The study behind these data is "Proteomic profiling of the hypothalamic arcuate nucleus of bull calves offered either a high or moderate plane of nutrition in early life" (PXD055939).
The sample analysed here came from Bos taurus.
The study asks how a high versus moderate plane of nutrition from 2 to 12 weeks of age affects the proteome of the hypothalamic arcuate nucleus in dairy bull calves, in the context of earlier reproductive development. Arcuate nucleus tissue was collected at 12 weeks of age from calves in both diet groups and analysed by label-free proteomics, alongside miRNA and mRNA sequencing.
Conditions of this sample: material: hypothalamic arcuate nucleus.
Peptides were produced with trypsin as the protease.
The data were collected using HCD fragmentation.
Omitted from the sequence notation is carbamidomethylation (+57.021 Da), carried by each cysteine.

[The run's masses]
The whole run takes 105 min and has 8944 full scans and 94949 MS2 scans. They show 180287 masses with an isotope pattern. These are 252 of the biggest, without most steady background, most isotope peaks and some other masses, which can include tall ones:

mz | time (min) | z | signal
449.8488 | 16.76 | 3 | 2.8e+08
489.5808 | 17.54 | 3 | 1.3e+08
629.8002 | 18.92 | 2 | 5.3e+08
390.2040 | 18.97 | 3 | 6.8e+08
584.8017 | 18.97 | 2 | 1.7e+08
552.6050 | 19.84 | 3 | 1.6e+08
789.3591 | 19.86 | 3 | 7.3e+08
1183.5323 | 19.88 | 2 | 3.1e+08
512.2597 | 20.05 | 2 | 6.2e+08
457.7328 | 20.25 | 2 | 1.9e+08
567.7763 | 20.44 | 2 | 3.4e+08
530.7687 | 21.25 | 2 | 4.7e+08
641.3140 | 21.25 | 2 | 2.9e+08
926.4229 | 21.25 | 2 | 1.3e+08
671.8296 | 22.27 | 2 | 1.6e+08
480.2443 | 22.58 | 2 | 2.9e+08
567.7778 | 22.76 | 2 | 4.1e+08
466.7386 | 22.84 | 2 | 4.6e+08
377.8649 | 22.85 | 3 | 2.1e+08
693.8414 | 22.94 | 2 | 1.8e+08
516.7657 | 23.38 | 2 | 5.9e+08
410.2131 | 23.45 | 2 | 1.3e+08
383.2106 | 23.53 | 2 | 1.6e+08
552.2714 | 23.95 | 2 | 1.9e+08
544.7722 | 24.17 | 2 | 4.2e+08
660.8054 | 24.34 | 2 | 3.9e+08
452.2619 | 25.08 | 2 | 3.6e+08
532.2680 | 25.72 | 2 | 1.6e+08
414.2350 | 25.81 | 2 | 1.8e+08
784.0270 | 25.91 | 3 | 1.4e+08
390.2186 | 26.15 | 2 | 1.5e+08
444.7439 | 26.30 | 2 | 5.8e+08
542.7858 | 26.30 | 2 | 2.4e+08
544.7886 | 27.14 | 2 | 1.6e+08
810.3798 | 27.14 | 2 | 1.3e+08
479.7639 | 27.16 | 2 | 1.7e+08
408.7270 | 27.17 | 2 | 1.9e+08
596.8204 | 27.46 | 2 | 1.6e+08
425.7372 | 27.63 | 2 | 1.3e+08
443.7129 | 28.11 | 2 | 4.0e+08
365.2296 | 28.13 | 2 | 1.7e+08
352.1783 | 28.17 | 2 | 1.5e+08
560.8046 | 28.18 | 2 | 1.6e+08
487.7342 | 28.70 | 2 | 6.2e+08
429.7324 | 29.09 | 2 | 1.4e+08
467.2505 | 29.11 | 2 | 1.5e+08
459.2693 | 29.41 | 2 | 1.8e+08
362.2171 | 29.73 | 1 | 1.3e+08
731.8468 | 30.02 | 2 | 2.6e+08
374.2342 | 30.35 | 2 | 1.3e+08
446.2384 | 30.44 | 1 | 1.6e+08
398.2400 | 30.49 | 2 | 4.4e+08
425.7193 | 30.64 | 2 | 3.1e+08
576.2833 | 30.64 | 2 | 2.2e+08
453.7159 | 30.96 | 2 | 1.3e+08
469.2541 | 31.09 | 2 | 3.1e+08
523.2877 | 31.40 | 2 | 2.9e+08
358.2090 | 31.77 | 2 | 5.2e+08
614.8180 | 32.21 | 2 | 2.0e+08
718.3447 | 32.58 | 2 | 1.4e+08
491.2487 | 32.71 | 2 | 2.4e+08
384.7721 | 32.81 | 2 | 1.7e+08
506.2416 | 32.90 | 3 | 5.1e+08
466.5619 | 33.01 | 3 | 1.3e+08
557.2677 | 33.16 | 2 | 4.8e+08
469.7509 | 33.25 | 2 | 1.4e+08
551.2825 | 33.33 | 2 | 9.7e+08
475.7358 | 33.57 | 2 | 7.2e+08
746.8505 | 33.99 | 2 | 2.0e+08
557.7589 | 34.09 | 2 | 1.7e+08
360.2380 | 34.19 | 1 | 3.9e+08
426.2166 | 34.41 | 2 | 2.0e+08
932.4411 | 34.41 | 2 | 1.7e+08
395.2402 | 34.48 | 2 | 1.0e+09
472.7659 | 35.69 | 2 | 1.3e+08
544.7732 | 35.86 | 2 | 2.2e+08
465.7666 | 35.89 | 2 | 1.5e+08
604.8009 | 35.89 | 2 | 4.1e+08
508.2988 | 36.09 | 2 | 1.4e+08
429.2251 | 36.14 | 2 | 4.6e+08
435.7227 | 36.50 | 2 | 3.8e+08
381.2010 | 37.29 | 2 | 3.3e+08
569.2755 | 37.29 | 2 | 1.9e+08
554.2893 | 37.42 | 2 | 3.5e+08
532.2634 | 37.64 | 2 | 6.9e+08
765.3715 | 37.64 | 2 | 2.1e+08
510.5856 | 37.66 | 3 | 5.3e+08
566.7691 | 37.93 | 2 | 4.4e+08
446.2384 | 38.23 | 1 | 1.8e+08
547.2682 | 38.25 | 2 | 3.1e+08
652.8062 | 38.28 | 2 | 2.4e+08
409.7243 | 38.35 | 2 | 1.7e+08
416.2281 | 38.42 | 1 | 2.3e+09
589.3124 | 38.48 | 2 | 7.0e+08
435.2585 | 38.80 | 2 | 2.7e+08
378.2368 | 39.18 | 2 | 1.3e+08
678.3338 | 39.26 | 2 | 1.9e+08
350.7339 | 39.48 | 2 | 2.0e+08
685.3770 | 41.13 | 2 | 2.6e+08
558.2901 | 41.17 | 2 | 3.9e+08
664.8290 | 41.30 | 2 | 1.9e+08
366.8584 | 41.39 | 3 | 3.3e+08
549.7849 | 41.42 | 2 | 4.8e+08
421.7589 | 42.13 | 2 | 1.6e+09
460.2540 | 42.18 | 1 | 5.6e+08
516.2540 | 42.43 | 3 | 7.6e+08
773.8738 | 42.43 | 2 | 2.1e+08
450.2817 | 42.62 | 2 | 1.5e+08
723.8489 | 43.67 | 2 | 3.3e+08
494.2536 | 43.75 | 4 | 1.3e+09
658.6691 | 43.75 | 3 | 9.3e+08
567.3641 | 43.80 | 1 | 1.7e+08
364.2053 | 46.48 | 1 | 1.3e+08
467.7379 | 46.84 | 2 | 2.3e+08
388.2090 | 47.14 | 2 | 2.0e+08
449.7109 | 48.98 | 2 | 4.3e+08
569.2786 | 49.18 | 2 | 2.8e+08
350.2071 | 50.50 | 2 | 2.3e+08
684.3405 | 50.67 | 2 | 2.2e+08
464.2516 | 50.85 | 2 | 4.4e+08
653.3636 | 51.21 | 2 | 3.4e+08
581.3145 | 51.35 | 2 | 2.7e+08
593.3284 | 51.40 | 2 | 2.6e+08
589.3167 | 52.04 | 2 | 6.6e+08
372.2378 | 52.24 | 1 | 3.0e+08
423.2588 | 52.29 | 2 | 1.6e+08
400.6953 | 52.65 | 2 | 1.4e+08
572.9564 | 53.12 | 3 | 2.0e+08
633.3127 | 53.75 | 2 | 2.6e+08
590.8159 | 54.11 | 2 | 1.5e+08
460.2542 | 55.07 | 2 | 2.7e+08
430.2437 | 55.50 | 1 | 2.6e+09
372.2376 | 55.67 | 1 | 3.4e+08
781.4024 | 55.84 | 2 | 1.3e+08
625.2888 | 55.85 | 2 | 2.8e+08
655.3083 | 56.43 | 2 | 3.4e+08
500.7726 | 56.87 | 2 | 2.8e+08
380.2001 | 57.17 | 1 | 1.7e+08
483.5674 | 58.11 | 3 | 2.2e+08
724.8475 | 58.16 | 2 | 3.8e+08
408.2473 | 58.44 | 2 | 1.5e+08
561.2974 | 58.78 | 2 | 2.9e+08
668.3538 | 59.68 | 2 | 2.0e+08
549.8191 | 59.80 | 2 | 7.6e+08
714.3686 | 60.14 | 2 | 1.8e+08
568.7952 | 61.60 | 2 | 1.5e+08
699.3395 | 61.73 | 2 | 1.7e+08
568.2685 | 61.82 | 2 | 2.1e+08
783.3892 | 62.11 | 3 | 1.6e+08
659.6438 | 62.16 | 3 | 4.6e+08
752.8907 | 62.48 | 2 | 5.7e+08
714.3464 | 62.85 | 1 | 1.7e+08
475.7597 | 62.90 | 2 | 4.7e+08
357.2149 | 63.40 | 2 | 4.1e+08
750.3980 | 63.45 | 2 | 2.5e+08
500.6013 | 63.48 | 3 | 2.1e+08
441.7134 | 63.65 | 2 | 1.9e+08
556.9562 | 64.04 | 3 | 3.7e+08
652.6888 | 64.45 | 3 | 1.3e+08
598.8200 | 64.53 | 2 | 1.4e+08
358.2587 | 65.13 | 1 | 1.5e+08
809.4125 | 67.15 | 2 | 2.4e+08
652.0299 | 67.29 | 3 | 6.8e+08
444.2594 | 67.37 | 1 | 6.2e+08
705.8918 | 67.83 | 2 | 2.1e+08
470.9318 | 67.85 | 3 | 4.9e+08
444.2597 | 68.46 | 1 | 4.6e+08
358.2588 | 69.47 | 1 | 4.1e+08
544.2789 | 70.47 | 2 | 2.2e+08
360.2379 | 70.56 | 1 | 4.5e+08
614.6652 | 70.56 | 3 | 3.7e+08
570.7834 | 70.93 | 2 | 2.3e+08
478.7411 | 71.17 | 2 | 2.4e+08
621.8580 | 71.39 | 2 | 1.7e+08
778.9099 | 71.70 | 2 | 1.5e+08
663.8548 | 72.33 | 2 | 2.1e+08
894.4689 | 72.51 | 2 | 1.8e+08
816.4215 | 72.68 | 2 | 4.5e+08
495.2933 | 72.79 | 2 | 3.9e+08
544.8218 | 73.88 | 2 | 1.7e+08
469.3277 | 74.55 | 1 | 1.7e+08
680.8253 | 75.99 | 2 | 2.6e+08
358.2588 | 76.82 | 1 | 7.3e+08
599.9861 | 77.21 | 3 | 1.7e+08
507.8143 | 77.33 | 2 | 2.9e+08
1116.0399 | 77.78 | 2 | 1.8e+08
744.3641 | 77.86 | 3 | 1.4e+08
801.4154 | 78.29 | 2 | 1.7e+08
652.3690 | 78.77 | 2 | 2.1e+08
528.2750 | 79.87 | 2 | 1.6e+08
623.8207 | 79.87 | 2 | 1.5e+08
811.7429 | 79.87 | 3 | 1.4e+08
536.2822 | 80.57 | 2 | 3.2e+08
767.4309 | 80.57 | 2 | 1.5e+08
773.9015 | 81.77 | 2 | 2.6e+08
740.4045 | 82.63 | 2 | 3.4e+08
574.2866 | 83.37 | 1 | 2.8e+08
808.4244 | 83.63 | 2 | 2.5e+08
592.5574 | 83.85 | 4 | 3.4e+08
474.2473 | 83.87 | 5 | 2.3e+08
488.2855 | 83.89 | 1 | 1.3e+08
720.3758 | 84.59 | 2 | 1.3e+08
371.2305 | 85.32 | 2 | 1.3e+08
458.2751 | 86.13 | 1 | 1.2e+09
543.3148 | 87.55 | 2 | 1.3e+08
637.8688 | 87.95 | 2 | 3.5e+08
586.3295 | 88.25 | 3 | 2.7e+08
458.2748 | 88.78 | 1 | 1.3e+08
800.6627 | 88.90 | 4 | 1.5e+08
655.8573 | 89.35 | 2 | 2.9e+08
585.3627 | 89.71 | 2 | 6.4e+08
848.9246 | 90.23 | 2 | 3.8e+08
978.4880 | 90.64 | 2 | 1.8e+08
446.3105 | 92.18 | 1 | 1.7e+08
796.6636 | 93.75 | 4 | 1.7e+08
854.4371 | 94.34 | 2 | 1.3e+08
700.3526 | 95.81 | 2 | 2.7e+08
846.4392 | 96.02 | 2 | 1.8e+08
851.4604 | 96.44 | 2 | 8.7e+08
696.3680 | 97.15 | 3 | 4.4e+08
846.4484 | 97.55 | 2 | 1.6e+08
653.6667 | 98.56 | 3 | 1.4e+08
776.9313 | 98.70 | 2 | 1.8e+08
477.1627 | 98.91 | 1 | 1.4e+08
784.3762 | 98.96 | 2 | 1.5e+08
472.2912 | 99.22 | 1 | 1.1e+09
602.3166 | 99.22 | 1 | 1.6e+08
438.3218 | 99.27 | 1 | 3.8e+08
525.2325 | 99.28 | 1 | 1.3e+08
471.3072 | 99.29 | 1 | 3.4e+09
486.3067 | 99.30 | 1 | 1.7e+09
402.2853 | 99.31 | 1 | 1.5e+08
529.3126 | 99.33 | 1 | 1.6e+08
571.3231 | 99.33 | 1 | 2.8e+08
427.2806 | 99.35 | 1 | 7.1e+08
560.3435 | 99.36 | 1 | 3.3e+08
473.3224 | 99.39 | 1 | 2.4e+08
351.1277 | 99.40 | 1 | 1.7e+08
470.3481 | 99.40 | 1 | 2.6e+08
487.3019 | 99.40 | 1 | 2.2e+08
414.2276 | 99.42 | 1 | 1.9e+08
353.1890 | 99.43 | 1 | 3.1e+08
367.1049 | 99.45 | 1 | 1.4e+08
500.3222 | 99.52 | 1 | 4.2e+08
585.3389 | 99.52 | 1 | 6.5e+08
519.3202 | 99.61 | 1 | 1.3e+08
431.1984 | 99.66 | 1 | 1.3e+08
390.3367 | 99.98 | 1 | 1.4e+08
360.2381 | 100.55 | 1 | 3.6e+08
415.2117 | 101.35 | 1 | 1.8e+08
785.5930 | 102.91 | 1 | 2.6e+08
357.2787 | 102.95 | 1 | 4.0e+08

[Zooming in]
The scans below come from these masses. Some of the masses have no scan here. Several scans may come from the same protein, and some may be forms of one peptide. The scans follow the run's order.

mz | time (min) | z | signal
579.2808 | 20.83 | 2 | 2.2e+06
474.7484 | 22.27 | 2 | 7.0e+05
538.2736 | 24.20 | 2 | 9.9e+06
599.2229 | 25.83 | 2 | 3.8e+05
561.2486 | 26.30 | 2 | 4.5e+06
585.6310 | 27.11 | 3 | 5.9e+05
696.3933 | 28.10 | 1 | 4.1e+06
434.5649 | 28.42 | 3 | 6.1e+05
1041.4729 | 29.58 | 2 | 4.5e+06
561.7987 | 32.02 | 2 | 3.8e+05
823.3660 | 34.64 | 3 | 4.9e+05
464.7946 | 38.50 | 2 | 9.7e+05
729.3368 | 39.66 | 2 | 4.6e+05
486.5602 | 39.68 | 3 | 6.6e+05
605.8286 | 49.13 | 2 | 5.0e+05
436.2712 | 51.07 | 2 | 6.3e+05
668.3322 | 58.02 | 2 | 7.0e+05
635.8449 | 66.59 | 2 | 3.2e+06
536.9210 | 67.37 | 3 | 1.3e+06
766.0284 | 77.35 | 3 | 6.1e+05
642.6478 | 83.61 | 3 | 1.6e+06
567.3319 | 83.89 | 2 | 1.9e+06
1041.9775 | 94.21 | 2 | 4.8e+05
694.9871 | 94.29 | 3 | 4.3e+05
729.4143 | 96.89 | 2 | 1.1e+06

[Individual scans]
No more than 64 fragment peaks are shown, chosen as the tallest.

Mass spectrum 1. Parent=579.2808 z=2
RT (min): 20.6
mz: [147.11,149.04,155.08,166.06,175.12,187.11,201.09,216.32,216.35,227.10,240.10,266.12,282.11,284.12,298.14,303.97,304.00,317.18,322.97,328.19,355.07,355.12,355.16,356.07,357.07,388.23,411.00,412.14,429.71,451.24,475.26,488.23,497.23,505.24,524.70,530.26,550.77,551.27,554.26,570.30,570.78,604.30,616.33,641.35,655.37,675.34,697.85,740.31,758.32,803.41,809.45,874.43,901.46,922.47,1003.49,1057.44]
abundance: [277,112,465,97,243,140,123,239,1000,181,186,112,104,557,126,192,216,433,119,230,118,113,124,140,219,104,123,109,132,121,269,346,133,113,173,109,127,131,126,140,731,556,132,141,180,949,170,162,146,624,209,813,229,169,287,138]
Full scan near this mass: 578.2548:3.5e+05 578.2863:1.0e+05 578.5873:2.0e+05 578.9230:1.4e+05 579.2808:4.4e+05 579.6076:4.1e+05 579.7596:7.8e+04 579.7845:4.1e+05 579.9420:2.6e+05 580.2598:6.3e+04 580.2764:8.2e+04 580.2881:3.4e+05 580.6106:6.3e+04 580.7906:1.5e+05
Call: GPEAQAESAAAR
Est. probability: 0.99
Source protein: Pro-opiomelanocortin (POMC, P01190)
Fragment assignments: 155.08: b2, 175.12: y1, 266.12: b3-H2O, 284.12: b3, 298.14: PEA internal, 355.16: b4, 388.23: y4, 475.26: y5, 497.23: PEAQA internal, 550.77: y11^2, 551.27: y11^2 isotope, 554.26: b6, 604.30: y6, 675.34: y7, 803.41: y8, 874.43: y9, 1003.49: y10

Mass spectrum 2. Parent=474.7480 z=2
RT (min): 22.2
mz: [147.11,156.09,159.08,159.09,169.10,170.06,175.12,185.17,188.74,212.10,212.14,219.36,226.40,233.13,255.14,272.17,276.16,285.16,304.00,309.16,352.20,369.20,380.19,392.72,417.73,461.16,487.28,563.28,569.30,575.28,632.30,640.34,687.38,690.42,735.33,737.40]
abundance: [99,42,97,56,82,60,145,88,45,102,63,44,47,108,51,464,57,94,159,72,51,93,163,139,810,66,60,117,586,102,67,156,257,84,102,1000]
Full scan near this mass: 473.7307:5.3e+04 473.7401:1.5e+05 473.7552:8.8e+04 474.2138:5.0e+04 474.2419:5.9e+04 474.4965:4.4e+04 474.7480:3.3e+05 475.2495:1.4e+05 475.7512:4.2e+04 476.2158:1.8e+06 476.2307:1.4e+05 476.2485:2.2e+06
Call: GGPPAPAEPR
Est. probability: 0.99
Source protein: Complement C1q tumor necrosis factor-related protein 4 (C1QTNF4, A0AAA9STR5)
Fragment assignments: 169.10: PA internal, 175.12: y1, 212.10: b3, 255.14: y2-NH3, 272.17: y2, 285.16: y5^2, 309.16: b4, 352.20: a5, 369.20: y7^2, 380.19: b5, 417.73: y8^2, 563.28: PPAPAE internal, 569.30: y5, 640.34: y6, 737.40: y7

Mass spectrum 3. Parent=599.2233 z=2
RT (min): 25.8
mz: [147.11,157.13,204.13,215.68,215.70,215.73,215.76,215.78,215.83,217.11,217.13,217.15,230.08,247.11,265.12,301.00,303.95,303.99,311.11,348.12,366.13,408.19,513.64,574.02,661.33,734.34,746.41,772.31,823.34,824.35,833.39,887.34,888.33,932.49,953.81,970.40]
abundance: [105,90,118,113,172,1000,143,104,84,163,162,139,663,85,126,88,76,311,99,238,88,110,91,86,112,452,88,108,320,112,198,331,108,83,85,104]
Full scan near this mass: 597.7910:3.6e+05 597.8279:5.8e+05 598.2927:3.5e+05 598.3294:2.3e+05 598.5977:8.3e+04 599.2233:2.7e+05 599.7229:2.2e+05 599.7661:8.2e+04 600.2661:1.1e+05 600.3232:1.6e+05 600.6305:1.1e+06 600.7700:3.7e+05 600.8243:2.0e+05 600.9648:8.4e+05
Call: YM(ox)DGCFGM(ox)GK
Est. probability: 0.90
Source protein: Amine oxidase [copper-containing] 3 (AOC3, Q9TTK6)
Fragment assignments: 147.11: y1, 204.13: y2, 247.11: b2-CH4SO, 311.11: b2, 408.19: y4, 772.31: y7, 823.34: y8-CH4SO, 887.34: y8

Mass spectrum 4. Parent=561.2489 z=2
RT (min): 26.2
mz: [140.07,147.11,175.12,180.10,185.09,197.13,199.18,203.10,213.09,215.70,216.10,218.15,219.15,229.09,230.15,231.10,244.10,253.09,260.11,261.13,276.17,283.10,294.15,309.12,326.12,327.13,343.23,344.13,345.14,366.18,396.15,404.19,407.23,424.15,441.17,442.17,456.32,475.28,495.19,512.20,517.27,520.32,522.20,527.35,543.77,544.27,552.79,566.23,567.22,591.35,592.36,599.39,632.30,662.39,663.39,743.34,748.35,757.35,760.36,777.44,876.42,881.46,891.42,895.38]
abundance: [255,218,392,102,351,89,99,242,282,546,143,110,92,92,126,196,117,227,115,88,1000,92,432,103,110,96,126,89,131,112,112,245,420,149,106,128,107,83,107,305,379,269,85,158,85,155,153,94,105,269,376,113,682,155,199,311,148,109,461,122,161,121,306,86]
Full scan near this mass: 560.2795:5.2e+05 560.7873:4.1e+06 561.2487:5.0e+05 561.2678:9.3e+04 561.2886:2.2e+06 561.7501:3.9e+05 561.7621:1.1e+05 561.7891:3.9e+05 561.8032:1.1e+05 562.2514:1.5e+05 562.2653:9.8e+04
Call: ETMQDLNDR
Est. probability: 0.99
Source protein: KRT18 protein (KRT18, A6H7D3)
Fragment assignments: 175.12: y1, 203.10: a2, 213.09: b2-H2O, 231.10: b2, 344.13: b3-H2O, 404.19: y3, 517.27: y4, 632.30: y5, 743.34: y6-NH3, 760.36: y6

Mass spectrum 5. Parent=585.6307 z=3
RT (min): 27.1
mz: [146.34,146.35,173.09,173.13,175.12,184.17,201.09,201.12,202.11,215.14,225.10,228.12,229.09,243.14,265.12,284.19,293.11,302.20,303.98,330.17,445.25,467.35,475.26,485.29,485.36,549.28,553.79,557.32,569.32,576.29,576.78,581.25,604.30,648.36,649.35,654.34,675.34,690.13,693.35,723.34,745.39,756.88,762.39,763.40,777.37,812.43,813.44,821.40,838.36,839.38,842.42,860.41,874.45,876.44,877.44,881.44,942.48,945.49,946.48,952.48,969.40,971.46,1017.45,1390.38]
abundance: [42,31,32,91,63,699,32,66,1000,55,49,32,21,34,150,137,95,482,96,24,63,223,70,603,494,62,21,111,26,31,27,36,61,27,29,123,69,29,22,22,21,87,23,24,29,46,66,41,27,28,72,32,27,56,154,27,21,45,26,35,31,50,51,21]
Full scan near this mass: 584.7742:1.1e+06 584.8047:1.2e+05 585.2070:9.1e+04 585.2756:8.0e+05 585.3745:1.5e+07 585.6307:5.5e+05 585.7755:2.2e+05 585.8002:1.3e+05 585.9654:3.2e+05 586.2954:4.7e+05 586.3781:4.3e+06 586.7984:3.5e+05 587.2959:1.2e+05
Against scan 1, the neutral mass is about 597.32 Da heavier. Recurring here: that scan's y1, y5, y6, y7 and y9. Shifted by that mass: scan 1's b3 to 881.44 (b8 here), b4 to 952.48 (b9 here).
Call: LEQARGPEAQAESAAAR
Est. probability: 0.90
Source protein: Pro-opiomelanocortin (POMC, P01190)
Fragment assignments: 175.12: y1, 215.14: a2, 243.14: b2, 475.26: y5, 576.29: b11^2, 604.30: y6, 675.34: y7, 756.88: y15^2, 821.40: y16^2, 874.45: y9, 881.44: b8, 952.48: b9
Probably mixed in: SLESTPPEPSK, charge 2, m/z 586.30; its peaks: 201.12: b2, 330.17: b3, 654.34: y6, 842.42: y8, 971.46: y9

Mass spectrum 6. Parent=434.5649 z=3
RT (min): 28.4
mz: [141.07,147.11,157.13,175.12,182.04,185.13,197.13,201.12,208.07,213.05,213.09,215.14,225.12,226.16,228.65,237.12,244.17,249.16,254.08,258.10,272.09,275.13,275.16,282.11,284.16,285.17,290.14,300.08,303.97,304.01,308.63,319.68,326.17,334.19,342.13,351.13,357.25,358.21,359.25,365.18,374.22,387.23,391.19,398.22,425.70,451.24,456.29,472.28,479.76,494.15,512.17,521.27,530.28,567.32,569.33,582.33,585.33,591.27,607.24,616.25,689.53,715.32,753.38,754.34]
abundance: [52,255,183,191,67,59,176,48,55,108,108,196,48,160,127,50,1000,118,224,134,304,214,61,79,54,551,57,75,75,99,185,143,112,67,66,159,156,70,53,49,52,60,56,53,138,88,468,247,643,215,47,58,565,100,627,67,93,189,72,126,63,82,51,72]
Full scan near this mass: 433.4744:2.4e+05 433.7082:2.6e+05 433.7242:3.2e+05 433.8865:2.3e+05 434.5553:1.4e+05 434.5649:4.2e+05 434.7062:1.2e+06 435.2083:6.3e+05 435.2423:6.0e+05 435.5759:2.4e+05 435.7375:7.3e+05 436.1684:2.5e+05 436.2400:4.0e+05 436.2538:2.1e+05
Call: ELTGERLEQAR
Est. probability: 0.99
Source protein: Pro-opiomelanocortin (POMC, P01190)
Fragment assignments: 175.12: y1, 215.14: a2, 225.12: b2-H2O, 326.17: b3-H2O, 374.22: y3, 451.24: y7^2, 479.76: y8^2, 521.27: y9-H2O^2, 530.28: y9^2

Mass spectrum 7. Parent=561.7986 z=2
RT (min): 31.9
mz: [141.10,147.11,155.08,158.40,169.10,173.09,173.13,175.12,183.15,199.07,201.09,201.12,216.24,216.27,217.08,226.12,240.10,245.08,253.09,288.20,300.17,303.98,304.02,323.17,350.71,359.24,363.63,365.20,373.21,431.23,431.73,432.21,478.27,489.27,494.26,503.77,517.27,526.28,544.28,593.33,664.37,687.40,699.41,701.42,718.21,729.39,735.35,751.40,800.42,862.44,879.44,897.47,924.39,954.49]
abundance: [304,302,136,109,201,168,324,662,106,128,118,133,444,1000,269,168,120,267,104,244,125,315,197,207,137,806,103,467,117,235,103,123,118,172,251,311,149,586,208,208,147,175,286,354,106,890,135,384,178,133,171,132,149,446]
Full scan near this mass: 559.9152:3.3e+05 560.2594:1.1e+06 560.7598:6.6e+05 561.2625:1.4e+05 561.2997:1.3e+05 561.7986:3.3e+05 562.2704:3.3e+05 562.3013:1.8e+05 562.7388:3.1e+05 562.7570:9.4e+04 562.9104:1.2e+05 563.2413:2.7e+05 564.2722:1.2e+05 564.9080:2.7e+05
Call: APGPAPGSAELR
Est. probability: 0.99
Source protein: Complement C1q tumor necrosis factor-related protein 4 (C1QTNF4, A0AAA9STR5)
Fragment assignments: 141.10: a2, 169.10: b2, 175.12: y1, 226.12: b3, 288.20: y2, 323.17: b4, 365.20: y7^2, 517.27: y11-H2O^2, 526.28: y11^2, 729.39: y7, 800.42: y8, 897.47: y9, 954.49: y10

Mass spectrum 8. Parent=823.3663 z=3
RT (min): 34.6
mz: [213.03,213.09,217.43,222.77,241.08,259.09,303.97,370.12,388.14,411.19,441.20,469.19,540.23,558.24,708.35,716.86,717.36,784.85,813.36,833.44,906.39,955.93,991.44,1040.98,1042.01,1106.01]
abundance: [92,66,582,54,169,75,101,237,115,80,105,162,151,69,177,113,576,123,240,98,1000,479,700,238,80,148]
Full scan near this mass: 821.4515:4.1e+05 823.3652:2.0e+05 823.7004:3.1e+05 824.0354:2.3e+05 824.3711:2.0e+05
Call: EEEVAVGEGPGPRGDDAETGPRED
Est. probability: 0.90
Source protein: Pro-opiomelanocortin (POMC, P01190)
Fragment assignments: 241.08: b2-H2O, 259.09: b2, 370.12: b3-H2O, 388.14: b3, 469.19: b4-H2O, 540.23: b5-H2O, 558.24: b5, 784.85: y15^2, 813.36: y16^2, 906.39: y18^2, 955.93: y19^2, 991.44: y20^2, 1040.98: y21^2

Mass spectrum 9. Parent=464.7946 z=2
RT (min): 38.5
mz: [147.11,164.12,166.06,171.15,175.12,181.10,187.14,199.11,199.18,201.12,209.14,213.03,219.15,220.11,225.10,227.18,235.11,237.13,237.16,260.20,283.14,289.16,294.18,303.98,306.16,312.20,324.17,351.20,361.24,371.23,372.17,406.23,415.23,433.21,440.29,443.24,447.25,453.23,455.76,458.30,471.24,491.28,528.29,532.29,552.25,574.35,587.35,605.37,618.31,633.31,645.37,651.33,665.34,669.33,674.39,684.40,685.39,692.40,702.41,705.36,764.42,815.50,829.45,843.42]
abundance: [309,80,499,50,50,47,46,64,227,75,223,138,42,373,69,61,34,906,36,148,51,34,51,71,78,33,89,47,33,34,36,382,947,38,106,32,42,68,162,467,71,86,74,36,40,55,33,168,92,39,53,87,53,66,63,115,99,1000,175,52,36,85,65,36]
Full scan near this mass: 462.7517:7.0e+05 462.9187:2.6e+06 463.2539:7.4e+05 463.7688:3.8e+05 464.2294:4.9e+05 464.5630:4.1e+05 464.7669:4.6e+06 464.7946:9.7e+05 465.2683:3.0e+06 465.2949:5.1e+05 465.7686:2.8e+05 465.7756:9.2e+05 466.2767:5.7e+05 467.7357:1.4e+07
Call: LLQRSRR
Est. probability: 0.50
Next best: ILQQSIVK - 0.20; another sequence or form - 0.30
Another sequence also explains some of the peaks.
Fragment assignments for the first candidate: 175.12: y1, 199.18: a2, 227.18: b2, 574.35: y4, 684.40: y5-H2O, 685.39: y5-NH3, 702.41: y5, 815.50: y6
Probably mixed in: VHSFPTLK, charge 2, m/z 464.77; its peaks: 147.11: y1, 237.13: b2, 260.20: y2, 324.17: b3, 361.24: y3, 458.30: y4, 471.24: b4, 605.37: y5, 669.33: b6, 692.40: y6, 829.45: y7

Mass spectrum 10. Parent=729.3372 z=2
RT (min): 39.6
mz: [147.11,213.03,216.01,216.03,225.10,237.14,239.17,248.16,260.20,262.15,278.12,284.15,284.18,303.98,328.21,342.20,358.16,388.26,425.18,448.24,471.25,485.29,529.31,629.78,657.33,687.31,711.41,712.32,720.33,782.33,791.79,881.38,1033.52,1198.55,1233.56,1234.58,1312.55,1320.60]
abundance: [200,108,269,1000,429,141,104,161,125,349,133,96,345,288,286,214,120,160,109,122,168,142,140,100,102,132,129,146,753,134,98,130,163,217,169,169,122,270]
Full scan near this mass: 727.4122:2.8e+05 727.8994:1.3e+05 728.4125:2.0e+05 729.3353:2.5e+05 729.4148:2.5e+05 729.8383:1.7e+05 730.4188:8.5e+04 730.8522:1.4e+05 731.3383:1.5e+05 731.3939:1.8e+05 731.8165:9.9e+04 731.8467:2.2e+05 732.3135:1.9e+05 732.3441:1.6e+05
Call: HSAEGNWVEEATK
Est. probability: 0.99
Source protein: Dynein axonemal light chain 1 (DNAL1, Q2KID4)
Fragment assignments: 147.11: y1, 225.10: b2, 248.16: y2, 278.12: b3-H2O, 358.16: VEE internal, 425.18: b4, 448.24: y4, 720.33: p-H2O^2, 782.33: b7, 881.38: b8, 1233.56: y11, 1320.60: y12

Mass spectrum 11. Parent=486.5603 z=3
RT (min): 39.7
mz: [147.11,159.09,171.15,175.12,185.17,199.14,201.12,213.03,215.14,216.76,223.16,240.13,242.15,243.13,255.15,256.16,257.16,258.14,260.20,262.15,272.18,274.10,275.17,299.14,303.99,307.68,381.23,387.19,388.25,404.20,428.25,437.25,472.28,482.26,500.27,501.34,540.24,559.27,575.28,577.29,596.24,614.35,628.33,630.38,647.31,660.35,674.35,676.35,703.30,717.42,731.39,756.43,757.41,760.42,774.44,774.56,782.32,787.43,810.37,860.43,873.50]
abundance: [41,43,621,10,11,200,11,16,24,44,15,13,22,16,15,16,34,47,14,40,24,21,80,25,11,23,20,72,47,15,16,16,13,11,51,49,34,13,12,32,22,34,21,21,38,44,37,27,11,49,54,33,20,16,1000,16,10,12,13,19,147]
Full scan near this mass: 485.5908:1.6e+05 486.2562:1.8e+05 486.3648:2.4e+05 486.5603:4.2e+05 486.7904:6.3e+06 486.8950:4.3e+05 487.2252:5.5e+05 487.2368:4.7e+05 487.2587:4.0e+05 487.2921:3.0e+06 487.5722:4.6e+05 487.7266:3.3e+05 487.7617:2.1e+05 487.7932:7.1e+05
Call: HSAEGNWVEEATK
Est. probability: 0.90
Source protein: Dynein axonemal light chain 1 (DNAL1, Q2KID4)
Fragment assignments: 147.11: y1, 159.09: immonium W, 559.27: y5-H2O, 577.29: y5, 596.24: b6, 676.35: y6, 782.32: b7
Probably mixed in: VVGSELIQK, charge 2, m/z 486.79; its peaks: 199.14: b2, 256.16: b3, 275.17: y2, 388.25: y3, 501.34: y4, 630.38: y5, 717.42: y6, 774.44: y7, 873.50: y8

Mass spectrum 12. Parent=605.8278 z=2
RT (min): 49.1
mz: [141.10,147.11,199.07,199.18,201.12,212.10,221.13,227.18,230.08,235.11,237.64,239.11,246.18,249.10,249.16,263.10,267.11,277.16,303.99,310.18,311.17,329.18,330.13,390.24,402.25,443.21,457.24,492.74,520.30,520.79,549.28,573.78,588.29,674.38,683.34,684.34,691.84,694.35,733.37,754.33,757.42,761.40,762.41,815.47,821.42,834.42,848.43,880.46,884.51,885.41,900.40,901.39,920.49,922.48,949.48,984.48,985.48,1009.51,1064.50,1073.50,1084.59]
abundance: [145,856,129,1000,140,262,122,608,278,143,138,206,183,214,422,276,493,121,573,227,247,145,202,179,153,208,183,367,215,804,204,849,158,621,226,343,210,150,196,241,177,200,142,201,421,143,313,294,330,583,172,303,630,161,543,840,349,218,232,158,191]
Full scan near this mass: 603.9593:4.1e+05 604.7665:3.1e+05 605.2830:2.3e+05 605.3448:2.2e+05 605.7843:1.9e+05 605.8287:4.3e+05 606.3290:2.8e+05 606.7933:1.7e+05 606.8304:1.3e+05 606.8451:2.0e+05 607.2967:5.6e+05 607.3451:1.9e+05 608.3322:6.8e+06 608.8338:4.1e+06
Call: ILYM(ox)SNNLVK
Est. probability: 0.99
Source protein: Dynein axonemal light chain 1 (DNAL1, Q2KID4)
Fragment assignments: 147.11: y1, 199.18: a2, 227.18: b2, 246.18: y2, 329.18: y6-NH3^2, 390.24: b3, 492.74: y8^2, 549.28: y9^2, 674.38: y6, 757.42: y7-CH4SO, 821.42: y7, 984.48: y8

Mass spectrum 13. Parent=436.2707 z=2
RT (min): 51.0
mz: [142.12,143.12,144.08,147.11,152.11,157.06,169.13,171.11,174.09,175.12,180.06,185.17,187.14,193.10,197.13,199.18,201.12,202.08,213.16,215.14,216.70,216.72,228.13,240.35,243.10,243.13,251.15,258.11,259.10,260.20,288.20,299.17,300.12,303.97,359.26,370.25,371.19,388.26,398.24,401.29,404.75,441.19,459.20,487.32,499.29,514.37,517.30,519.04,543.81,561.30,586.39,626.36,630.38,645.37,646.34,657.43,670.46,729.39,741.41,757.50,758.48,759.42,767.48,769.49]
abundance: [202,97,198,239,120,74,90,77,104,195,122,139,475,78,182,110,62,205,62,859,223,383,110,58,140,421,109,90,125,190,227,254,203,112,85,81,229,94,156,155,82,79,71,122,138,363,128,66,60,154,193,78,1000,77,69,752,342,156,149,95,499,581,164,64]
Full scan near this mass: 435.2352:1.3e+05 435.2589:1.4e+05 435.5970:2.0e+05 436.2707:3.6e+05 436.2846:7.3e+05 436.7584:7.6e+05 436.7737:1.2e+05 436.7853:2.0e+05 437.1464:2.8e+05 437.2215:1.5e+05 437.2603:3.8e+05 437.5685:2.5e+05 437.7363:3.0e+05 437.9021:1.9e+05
Call: NSGVIILR
Est. probability: 0.99
Source protein: Copine-2 (CPNE2, F1MS45)
Fragment assignments: 174.09: a2, 175.12: y1, 202.08: b2, 259.10: b3, 288.20: y2, 370.25: y7-H2O^2, 401.29: y3, 514.37: y4, 670.46: y6, 757.50: y7

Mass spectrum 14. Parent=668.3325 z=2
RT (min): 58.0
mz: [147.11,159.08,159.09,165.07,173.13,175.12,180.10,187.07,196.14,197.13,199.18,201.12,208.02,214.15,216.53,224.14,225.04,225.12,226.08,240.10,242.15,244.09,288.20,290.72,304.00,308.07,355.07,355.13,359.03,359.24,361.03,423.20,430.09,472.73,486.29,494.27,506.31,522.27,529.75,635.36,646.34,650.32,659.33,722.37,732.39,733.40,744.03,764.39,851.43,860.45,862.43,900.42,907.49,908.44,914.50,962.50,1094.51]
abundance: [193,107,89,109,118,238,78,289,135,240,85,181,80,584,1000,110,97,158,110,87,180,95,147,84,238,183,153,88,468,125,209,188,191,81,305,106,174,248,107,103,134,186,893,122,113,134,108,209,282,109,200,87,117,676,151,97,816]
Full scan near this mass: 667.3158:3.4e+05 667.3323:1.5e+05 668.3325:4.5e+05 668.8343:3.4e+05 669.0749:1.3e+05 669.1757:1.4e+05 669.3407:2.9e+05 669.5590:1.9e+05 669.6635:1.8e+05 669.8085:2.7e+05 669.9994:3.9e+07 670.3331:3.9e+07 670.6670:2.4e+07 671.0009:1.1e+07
Call: QLGEGSEEFALR
Est. probability: 0.99
Source protein: Lipid droplet-regulating VLDL assembly factor AUP1 (AUP1, Q3ZC65)
Fragment assignments: 175.12: y1, 214.15: a2, 224.14: b2-H2O, 225.12: b2-NH3, 226.08: GEG-H2O internal, 242.15: b2, 244.09: GEG internal, 288.20: y2, 359.24: y3, 506.31: y4, 635.36: y5, 659.33: p-H2O^2, 764.39: y6, 851.43: y7, 908.44: y8, 1094.51: y10

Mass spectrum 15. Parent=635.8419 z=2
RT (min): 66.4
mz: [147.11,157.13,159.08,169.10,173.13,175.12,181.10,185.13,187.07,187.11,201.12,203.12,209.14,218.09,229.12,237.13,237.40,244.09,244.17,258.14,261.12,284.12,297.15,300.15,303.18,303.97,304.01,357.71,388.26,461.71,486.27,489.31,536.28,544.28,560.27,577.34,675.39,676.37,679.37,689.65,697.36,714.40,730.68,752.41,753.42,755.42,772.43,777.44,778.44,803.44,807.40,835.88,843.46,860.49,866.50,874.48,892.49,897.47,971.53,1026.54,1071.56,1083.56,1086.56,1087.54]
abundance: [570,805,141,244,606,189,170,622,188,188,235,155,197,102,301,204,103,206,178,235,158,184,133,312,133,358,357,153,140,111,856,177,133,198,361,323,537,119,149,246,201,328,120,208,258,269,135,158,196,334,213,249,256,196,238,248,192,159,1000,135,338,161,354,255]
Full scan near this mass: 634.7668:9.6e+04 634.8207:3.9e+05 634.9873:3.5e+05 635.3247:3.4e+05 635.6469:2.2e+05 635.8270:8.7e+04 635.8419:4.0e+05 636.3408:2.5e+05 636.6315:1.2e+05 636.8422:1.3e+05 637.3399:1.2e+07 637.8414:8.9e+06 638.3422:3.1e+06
Call: ALDPAQWTIQK
Est. probability: 0.99
Source protein: Amine oxidase [copper-containing] 3 (AOC3, Q9TTK6) (or a close relative)
Fragment assignments: 147.11: y1, 157.13: a2, 185.13: b2, 258.14: y2-NH3, 284.12: DPA internal, 297.15: PAQ internal, 300.15: b3, 388.26: y3, 486.27: y8^2, 489.31: y4, 675.39: y5, 803.44: y6, 874.48: y7, 971.53: y8, 1086.56: y9

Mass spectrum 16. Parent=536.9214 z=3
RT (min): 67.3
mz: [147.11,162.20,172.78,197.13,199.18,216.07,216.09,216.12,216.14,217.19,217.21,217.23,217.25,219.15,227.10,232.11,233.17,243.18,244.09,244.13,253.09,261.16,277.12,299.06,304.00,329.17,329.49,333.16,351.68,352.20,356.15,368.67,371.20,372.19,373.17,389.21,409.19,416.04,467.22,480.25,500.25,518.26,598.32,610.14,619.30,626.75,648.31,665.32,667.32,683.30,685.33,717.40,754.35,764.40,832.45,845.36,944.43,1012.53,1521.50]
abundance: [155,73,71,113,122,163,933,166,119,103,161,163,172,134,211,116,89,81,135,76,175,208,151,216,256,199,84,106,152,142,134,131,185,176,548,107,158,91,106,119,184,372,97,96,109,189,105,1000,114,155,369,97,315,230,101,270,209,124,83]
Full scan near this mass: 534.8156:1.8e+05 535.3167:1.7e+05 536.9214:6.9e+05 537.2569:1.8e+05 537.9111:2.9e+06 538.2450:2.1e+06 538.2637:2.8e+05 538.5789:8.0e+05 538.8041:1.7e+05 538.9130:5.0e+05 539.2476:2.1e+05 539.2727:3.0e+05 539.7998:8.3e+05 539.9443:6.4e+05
Call: TLHDAFCVFEQNK
Est. probability: 0.99
Source protein: Amine oxidase [copper-containing] 3 (AOC3, Q9TTK6) (or a close relative)
Fragment assignments: 147.11: y1, 197.13: b2-H2O, 244.13: y2-NH3, 261.16: y2, 333.16: y5^2, 352.20: b3, 371.20: y3-H2O, 372.19: y3-NH3, 389.21: y3, 467.22: b4, 500.25: y4-H2O, 518.26: y4, 665.32: y5, 667.32: b6-H2O, 685.33: b6, 754.35: y12^2, 764.40: y6, 845.36: b7, 944.43: b8

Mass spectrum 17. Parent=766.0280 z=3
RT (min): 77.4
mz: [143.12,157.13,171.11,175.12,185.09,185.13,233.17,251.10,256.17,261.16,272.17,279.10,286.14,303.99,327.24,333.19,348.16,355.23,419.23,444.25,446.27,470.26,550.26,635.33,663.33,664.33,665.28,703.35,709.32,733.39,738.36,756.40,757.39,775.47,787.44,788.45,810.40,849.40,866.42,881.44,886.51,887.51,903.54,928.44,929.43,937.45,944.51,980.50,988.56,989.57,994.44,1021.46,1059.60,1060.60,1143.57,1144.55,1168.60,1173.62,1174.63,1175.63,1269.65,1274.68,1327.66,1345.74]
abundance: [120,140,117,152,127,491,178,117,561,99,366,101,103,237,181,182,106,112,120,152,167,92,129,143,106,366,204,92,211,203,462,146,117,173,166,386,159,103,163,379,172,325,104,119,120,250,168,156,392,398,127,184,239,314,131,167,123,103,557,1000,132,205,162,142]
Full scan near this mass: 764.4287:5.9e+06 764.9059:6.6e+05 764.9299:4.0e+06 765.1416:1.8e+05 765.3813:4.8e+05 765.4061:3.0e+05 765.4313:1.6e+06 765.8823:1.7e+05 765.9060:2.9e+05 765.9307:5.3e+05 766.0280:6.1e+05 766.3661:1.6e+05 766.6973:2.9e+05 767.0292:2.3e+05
Call: RLLEDGEDFSLGDALDSSNSR
Est. probability: 0.90
Source protein: KRT18 protein (KRT18, A6H7D3)
Fragment assignments: 175.12: y1, 550.26: y5, 665.28: y6, 849.40: y8, 928.44: b8, 929.43: b8 isotope, 1021.46: y10
Probably mixed in: LAAVDATVNQVLASR, charge 2, m/z 764.43; its peaks: 185.13: b2, 256.17: b3, 333.19: y3, 355.23: b4, 446.27: y4, 470.26: b5, 787.44: y7, 886.51: y8, 1173.62: y11

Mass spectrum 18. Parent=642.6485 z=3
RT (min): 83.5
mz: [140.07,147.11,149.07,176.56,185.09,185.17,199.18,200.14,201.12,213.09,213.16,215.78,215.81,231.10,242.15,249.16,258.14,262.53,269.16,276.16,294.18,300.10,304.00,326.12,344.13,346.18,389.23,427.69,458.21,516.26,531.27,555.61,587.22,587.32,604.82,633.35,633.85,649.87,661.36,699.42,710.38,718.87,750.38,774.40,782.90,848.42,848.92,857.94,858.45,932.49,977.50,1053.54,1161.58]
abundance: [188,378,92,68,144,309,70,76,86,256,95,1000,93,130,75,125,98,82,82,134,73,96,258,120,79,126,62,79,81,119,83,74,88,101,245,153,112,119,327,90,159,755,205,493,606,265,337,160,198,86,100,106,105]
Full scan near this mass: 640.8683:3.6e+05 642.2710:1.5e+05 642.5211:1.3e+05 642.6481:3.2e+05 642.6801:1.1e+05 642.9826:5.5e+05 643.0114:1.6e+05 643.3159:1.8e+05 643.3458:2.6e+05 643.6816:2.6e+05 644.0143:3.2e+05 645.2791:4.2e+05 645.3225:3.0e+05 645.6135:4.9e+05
Call: ETMQDLNDRLASYLEK
Est. probability: 0.99
Source protein: KRT18 protein (KRT18, A6H7D3)
Fragment assignments: 147.11: y1, 213.09: b2-H2O, 231.10: b2, 258.14: y2-H2O, 276.16: y2, 344.13: b3-H2O, 587.22: b5-H2O, 604.82: y10^2, 661.36: y11^2, 718.87: y12^2, 774.40: y13-NH3^2, 782.90: y13^2, 848.42: y14^2, 848.92: y14^2 isotope

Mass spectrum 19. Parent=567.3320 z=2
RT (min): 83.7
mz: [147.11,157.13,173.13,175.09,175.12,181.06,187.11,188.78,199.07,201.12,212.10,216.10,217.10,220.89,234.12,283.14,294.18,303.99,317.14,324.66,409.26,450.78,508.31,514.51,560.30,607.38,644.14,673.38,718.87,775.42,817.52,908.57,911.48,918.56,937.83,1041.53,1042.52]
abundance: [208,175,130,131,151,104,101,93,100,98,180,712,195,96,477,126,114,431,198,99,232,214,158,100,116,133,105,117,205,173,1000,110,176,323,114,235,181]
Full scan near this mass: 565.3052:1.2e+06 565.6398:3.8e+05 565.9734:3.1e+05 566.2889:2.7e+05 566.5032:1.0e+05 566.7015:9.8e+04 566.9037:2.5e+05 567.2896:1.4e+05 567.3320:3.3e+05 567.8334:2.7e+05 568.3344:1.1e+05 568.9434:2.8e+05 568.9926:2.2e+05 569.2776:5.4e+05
Call: SQTPLVTLFK
Est. probability: 0.99
Source protein: Pro-opiomelanocortin (POMC, P01190)
Fragment assignments: 147.11: y1, 173.13: VT-CO internal, 199.07: b2-NH3, 201.12: VT internal, 216.10: b2, 294.18: y2, 317.14: b3, 409.26: y7^2, 450.78: y8-H2O^2, 508.31: y4, 607.38: y5, 817.52: y7, 918.56: y8

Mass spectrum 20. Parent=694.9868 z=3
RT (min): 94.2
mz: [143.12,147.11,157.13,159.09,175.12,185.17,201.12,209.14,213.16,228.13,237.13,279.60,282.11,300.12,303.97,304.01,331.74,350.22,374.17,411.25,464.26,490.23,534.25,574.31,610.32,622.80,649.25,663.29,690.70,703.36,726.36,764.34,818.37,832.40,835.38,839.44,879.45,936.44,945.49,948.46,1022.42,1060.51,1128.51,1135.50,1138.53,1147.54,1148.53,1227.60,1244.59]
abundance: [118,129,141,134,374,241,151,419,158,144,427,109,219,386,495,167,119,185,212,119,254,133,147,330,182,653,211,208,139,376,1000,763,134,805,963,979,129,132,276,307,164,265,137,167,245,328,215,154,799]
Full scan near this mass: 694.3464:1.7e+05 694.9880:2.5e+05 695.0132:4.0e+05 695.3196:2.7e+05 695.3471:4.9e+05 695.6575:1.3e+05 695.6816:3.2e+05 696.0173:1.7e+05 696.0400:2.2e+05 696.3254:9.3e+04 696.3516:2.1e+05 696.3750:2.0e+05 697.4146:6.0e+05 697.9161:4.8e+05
Call: WCSNTPFELIATEETER
Est. probability: 0.99
Source protein: Maturin (MTURN, A7MBJ1)
Fragment assignments: 159.09: immonium W, 175.12: y1, 374.17: PFE internal, 534.25: y4, 649.25: b5, 663.29: y5, 764.34: y6, 835.38: y7, 948.46: y8

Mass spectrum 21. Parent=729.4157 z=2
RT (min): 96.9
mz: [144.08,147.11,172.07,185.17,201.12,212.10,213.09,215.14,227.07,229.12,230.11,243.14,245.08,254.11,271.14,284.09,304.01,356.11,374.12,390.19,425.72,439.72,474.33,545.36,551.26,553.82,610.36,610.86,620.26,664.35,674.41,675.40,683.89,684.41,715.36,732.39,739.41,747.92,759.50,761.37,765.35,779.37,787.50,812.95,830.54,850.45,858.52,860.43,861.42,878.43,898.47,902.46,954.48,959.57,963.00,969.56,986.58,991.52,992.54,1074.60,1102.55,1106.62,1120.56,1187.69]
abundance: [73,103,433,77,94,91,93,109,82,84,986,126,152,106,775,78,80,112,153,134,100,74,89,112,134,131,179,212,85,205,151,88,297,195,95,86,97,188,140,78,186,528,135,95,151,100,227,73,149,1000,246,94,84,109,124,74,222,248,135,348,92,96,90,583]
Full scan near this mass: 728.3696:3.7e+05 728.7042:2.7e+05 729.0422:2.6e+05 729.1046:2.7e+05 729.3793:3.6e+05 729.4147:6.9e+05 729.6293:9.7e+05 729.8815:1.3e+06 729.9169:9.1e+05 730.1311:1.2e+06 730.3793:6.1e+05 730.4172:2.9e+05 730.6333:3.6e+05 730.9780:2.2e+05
Call: NGVLDEATIATILK
Est. probability: 0.99
Source protein: Serine/threonine-protein kinase OSR1 (OXSR1, F1MYV9)
Fragment assignments: 144.08: a2, 147.11: y1, 172.07: b2, 254.11: b3-NH3, 271.14: b3, 474.33: y4, 545.36: y5, 759.50: y7, 830.54: y8, 959.57: y9, 1074.60: y10, 1187.69: y11

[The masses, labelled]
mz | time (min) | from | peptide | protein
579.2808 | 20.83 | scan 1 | GPEAQAESAAAR | POMC
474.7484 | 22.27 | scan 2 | GGPPAPAEPR | C1QTNF4
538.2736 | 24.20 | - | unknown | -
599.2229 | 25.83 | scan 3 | YM(ox)DGCFGM(ox)GK | AOC3
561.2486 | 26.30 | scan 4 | ETMQDLNDR | KRT18
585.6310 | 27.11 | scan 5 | LEQARGPEAQAESAAAR | POMC
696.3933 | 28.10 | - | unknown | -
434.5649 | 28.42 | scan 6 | ELTGERLEQAR | POMC
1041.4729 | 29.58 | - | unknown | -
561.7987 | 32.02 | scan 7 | APGPAPGSAELR | C1QTNF4
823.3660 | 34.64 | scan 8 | EEEVAVGEGPGPRGDDAETGPRED | POMC
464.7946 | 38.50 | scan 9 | LLQRSRR (only a guess) | -
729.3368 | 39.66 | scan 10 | HSAEGNWVEEATK | DNAL1
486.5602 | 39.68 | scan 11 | HSAEGNWVEEATK | DNAL1
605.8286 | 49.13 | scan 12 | ILYM(ox)SNNLVK | DNAL1
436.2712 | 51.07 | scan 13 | NSGVIILR | CPNE2
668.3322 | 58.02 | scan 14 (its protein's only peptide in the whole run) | QLGEGSEEFALR | AUP1 (rests on one peptide)
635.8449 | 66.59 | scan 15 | ALDPAQWTIQK | AOC3 (or a close relative)
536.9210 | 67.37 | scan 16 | TLHDAFCVFEQNK | AOC3 (or a close relative)
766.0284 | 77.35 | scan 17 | RLLEDGEDFSLGDALDSSNSR | KRT18
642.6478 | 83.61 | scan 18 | ETMQDLNDRLASYLEK | KRT18
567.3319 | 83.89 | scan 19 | SQTPLVTLFK | POMC
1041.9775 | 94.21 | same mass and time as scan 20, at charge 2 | WCSNTPFELIATEETER | MTURN
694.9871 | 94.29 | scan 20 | WCSNTPFELIATEETER | MTURN
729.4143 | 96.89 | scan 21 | NGVLDEATIATILK | OXSR1

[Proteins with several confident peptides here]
- Scans 1, 5, 6, 8 and 19: 5 peptides of Pro-opiomelanocortin (POMC, P01190). These scans cover residues 106-129, 173-195 and 244-253 of its 265 residues.
- Scans 2 and 7: 2 peptides of Complement C1q tumor necrosis factor-related protein 4 (C1QTNF4, A0AAA9STR5). These scans cover residues 16-27 and 164-173 of its 325 residues.
- Scans 3, 15 and 16: 3 peptides of Amine oxidase [copper-containing] 3 (AOC3, Q9TTK6). These scans cover residues 253-263, 384-393 and 424-436 of its 763 residues. 2 of the peptides could also come from a close relative.
- Scans 4, 17 and 18: 3 peptides of KRT18 protein (KRT18, A6H7D3). These scans cover residues 94-109 and 394-414 of its 442 residues.
- Scans 10, 11 and 12: 2 peptides of Dynein axonemal light chain 1 (DNAL1, Q2KID4). These scans cover residues 119-128 and 156-168 of its 190 residues.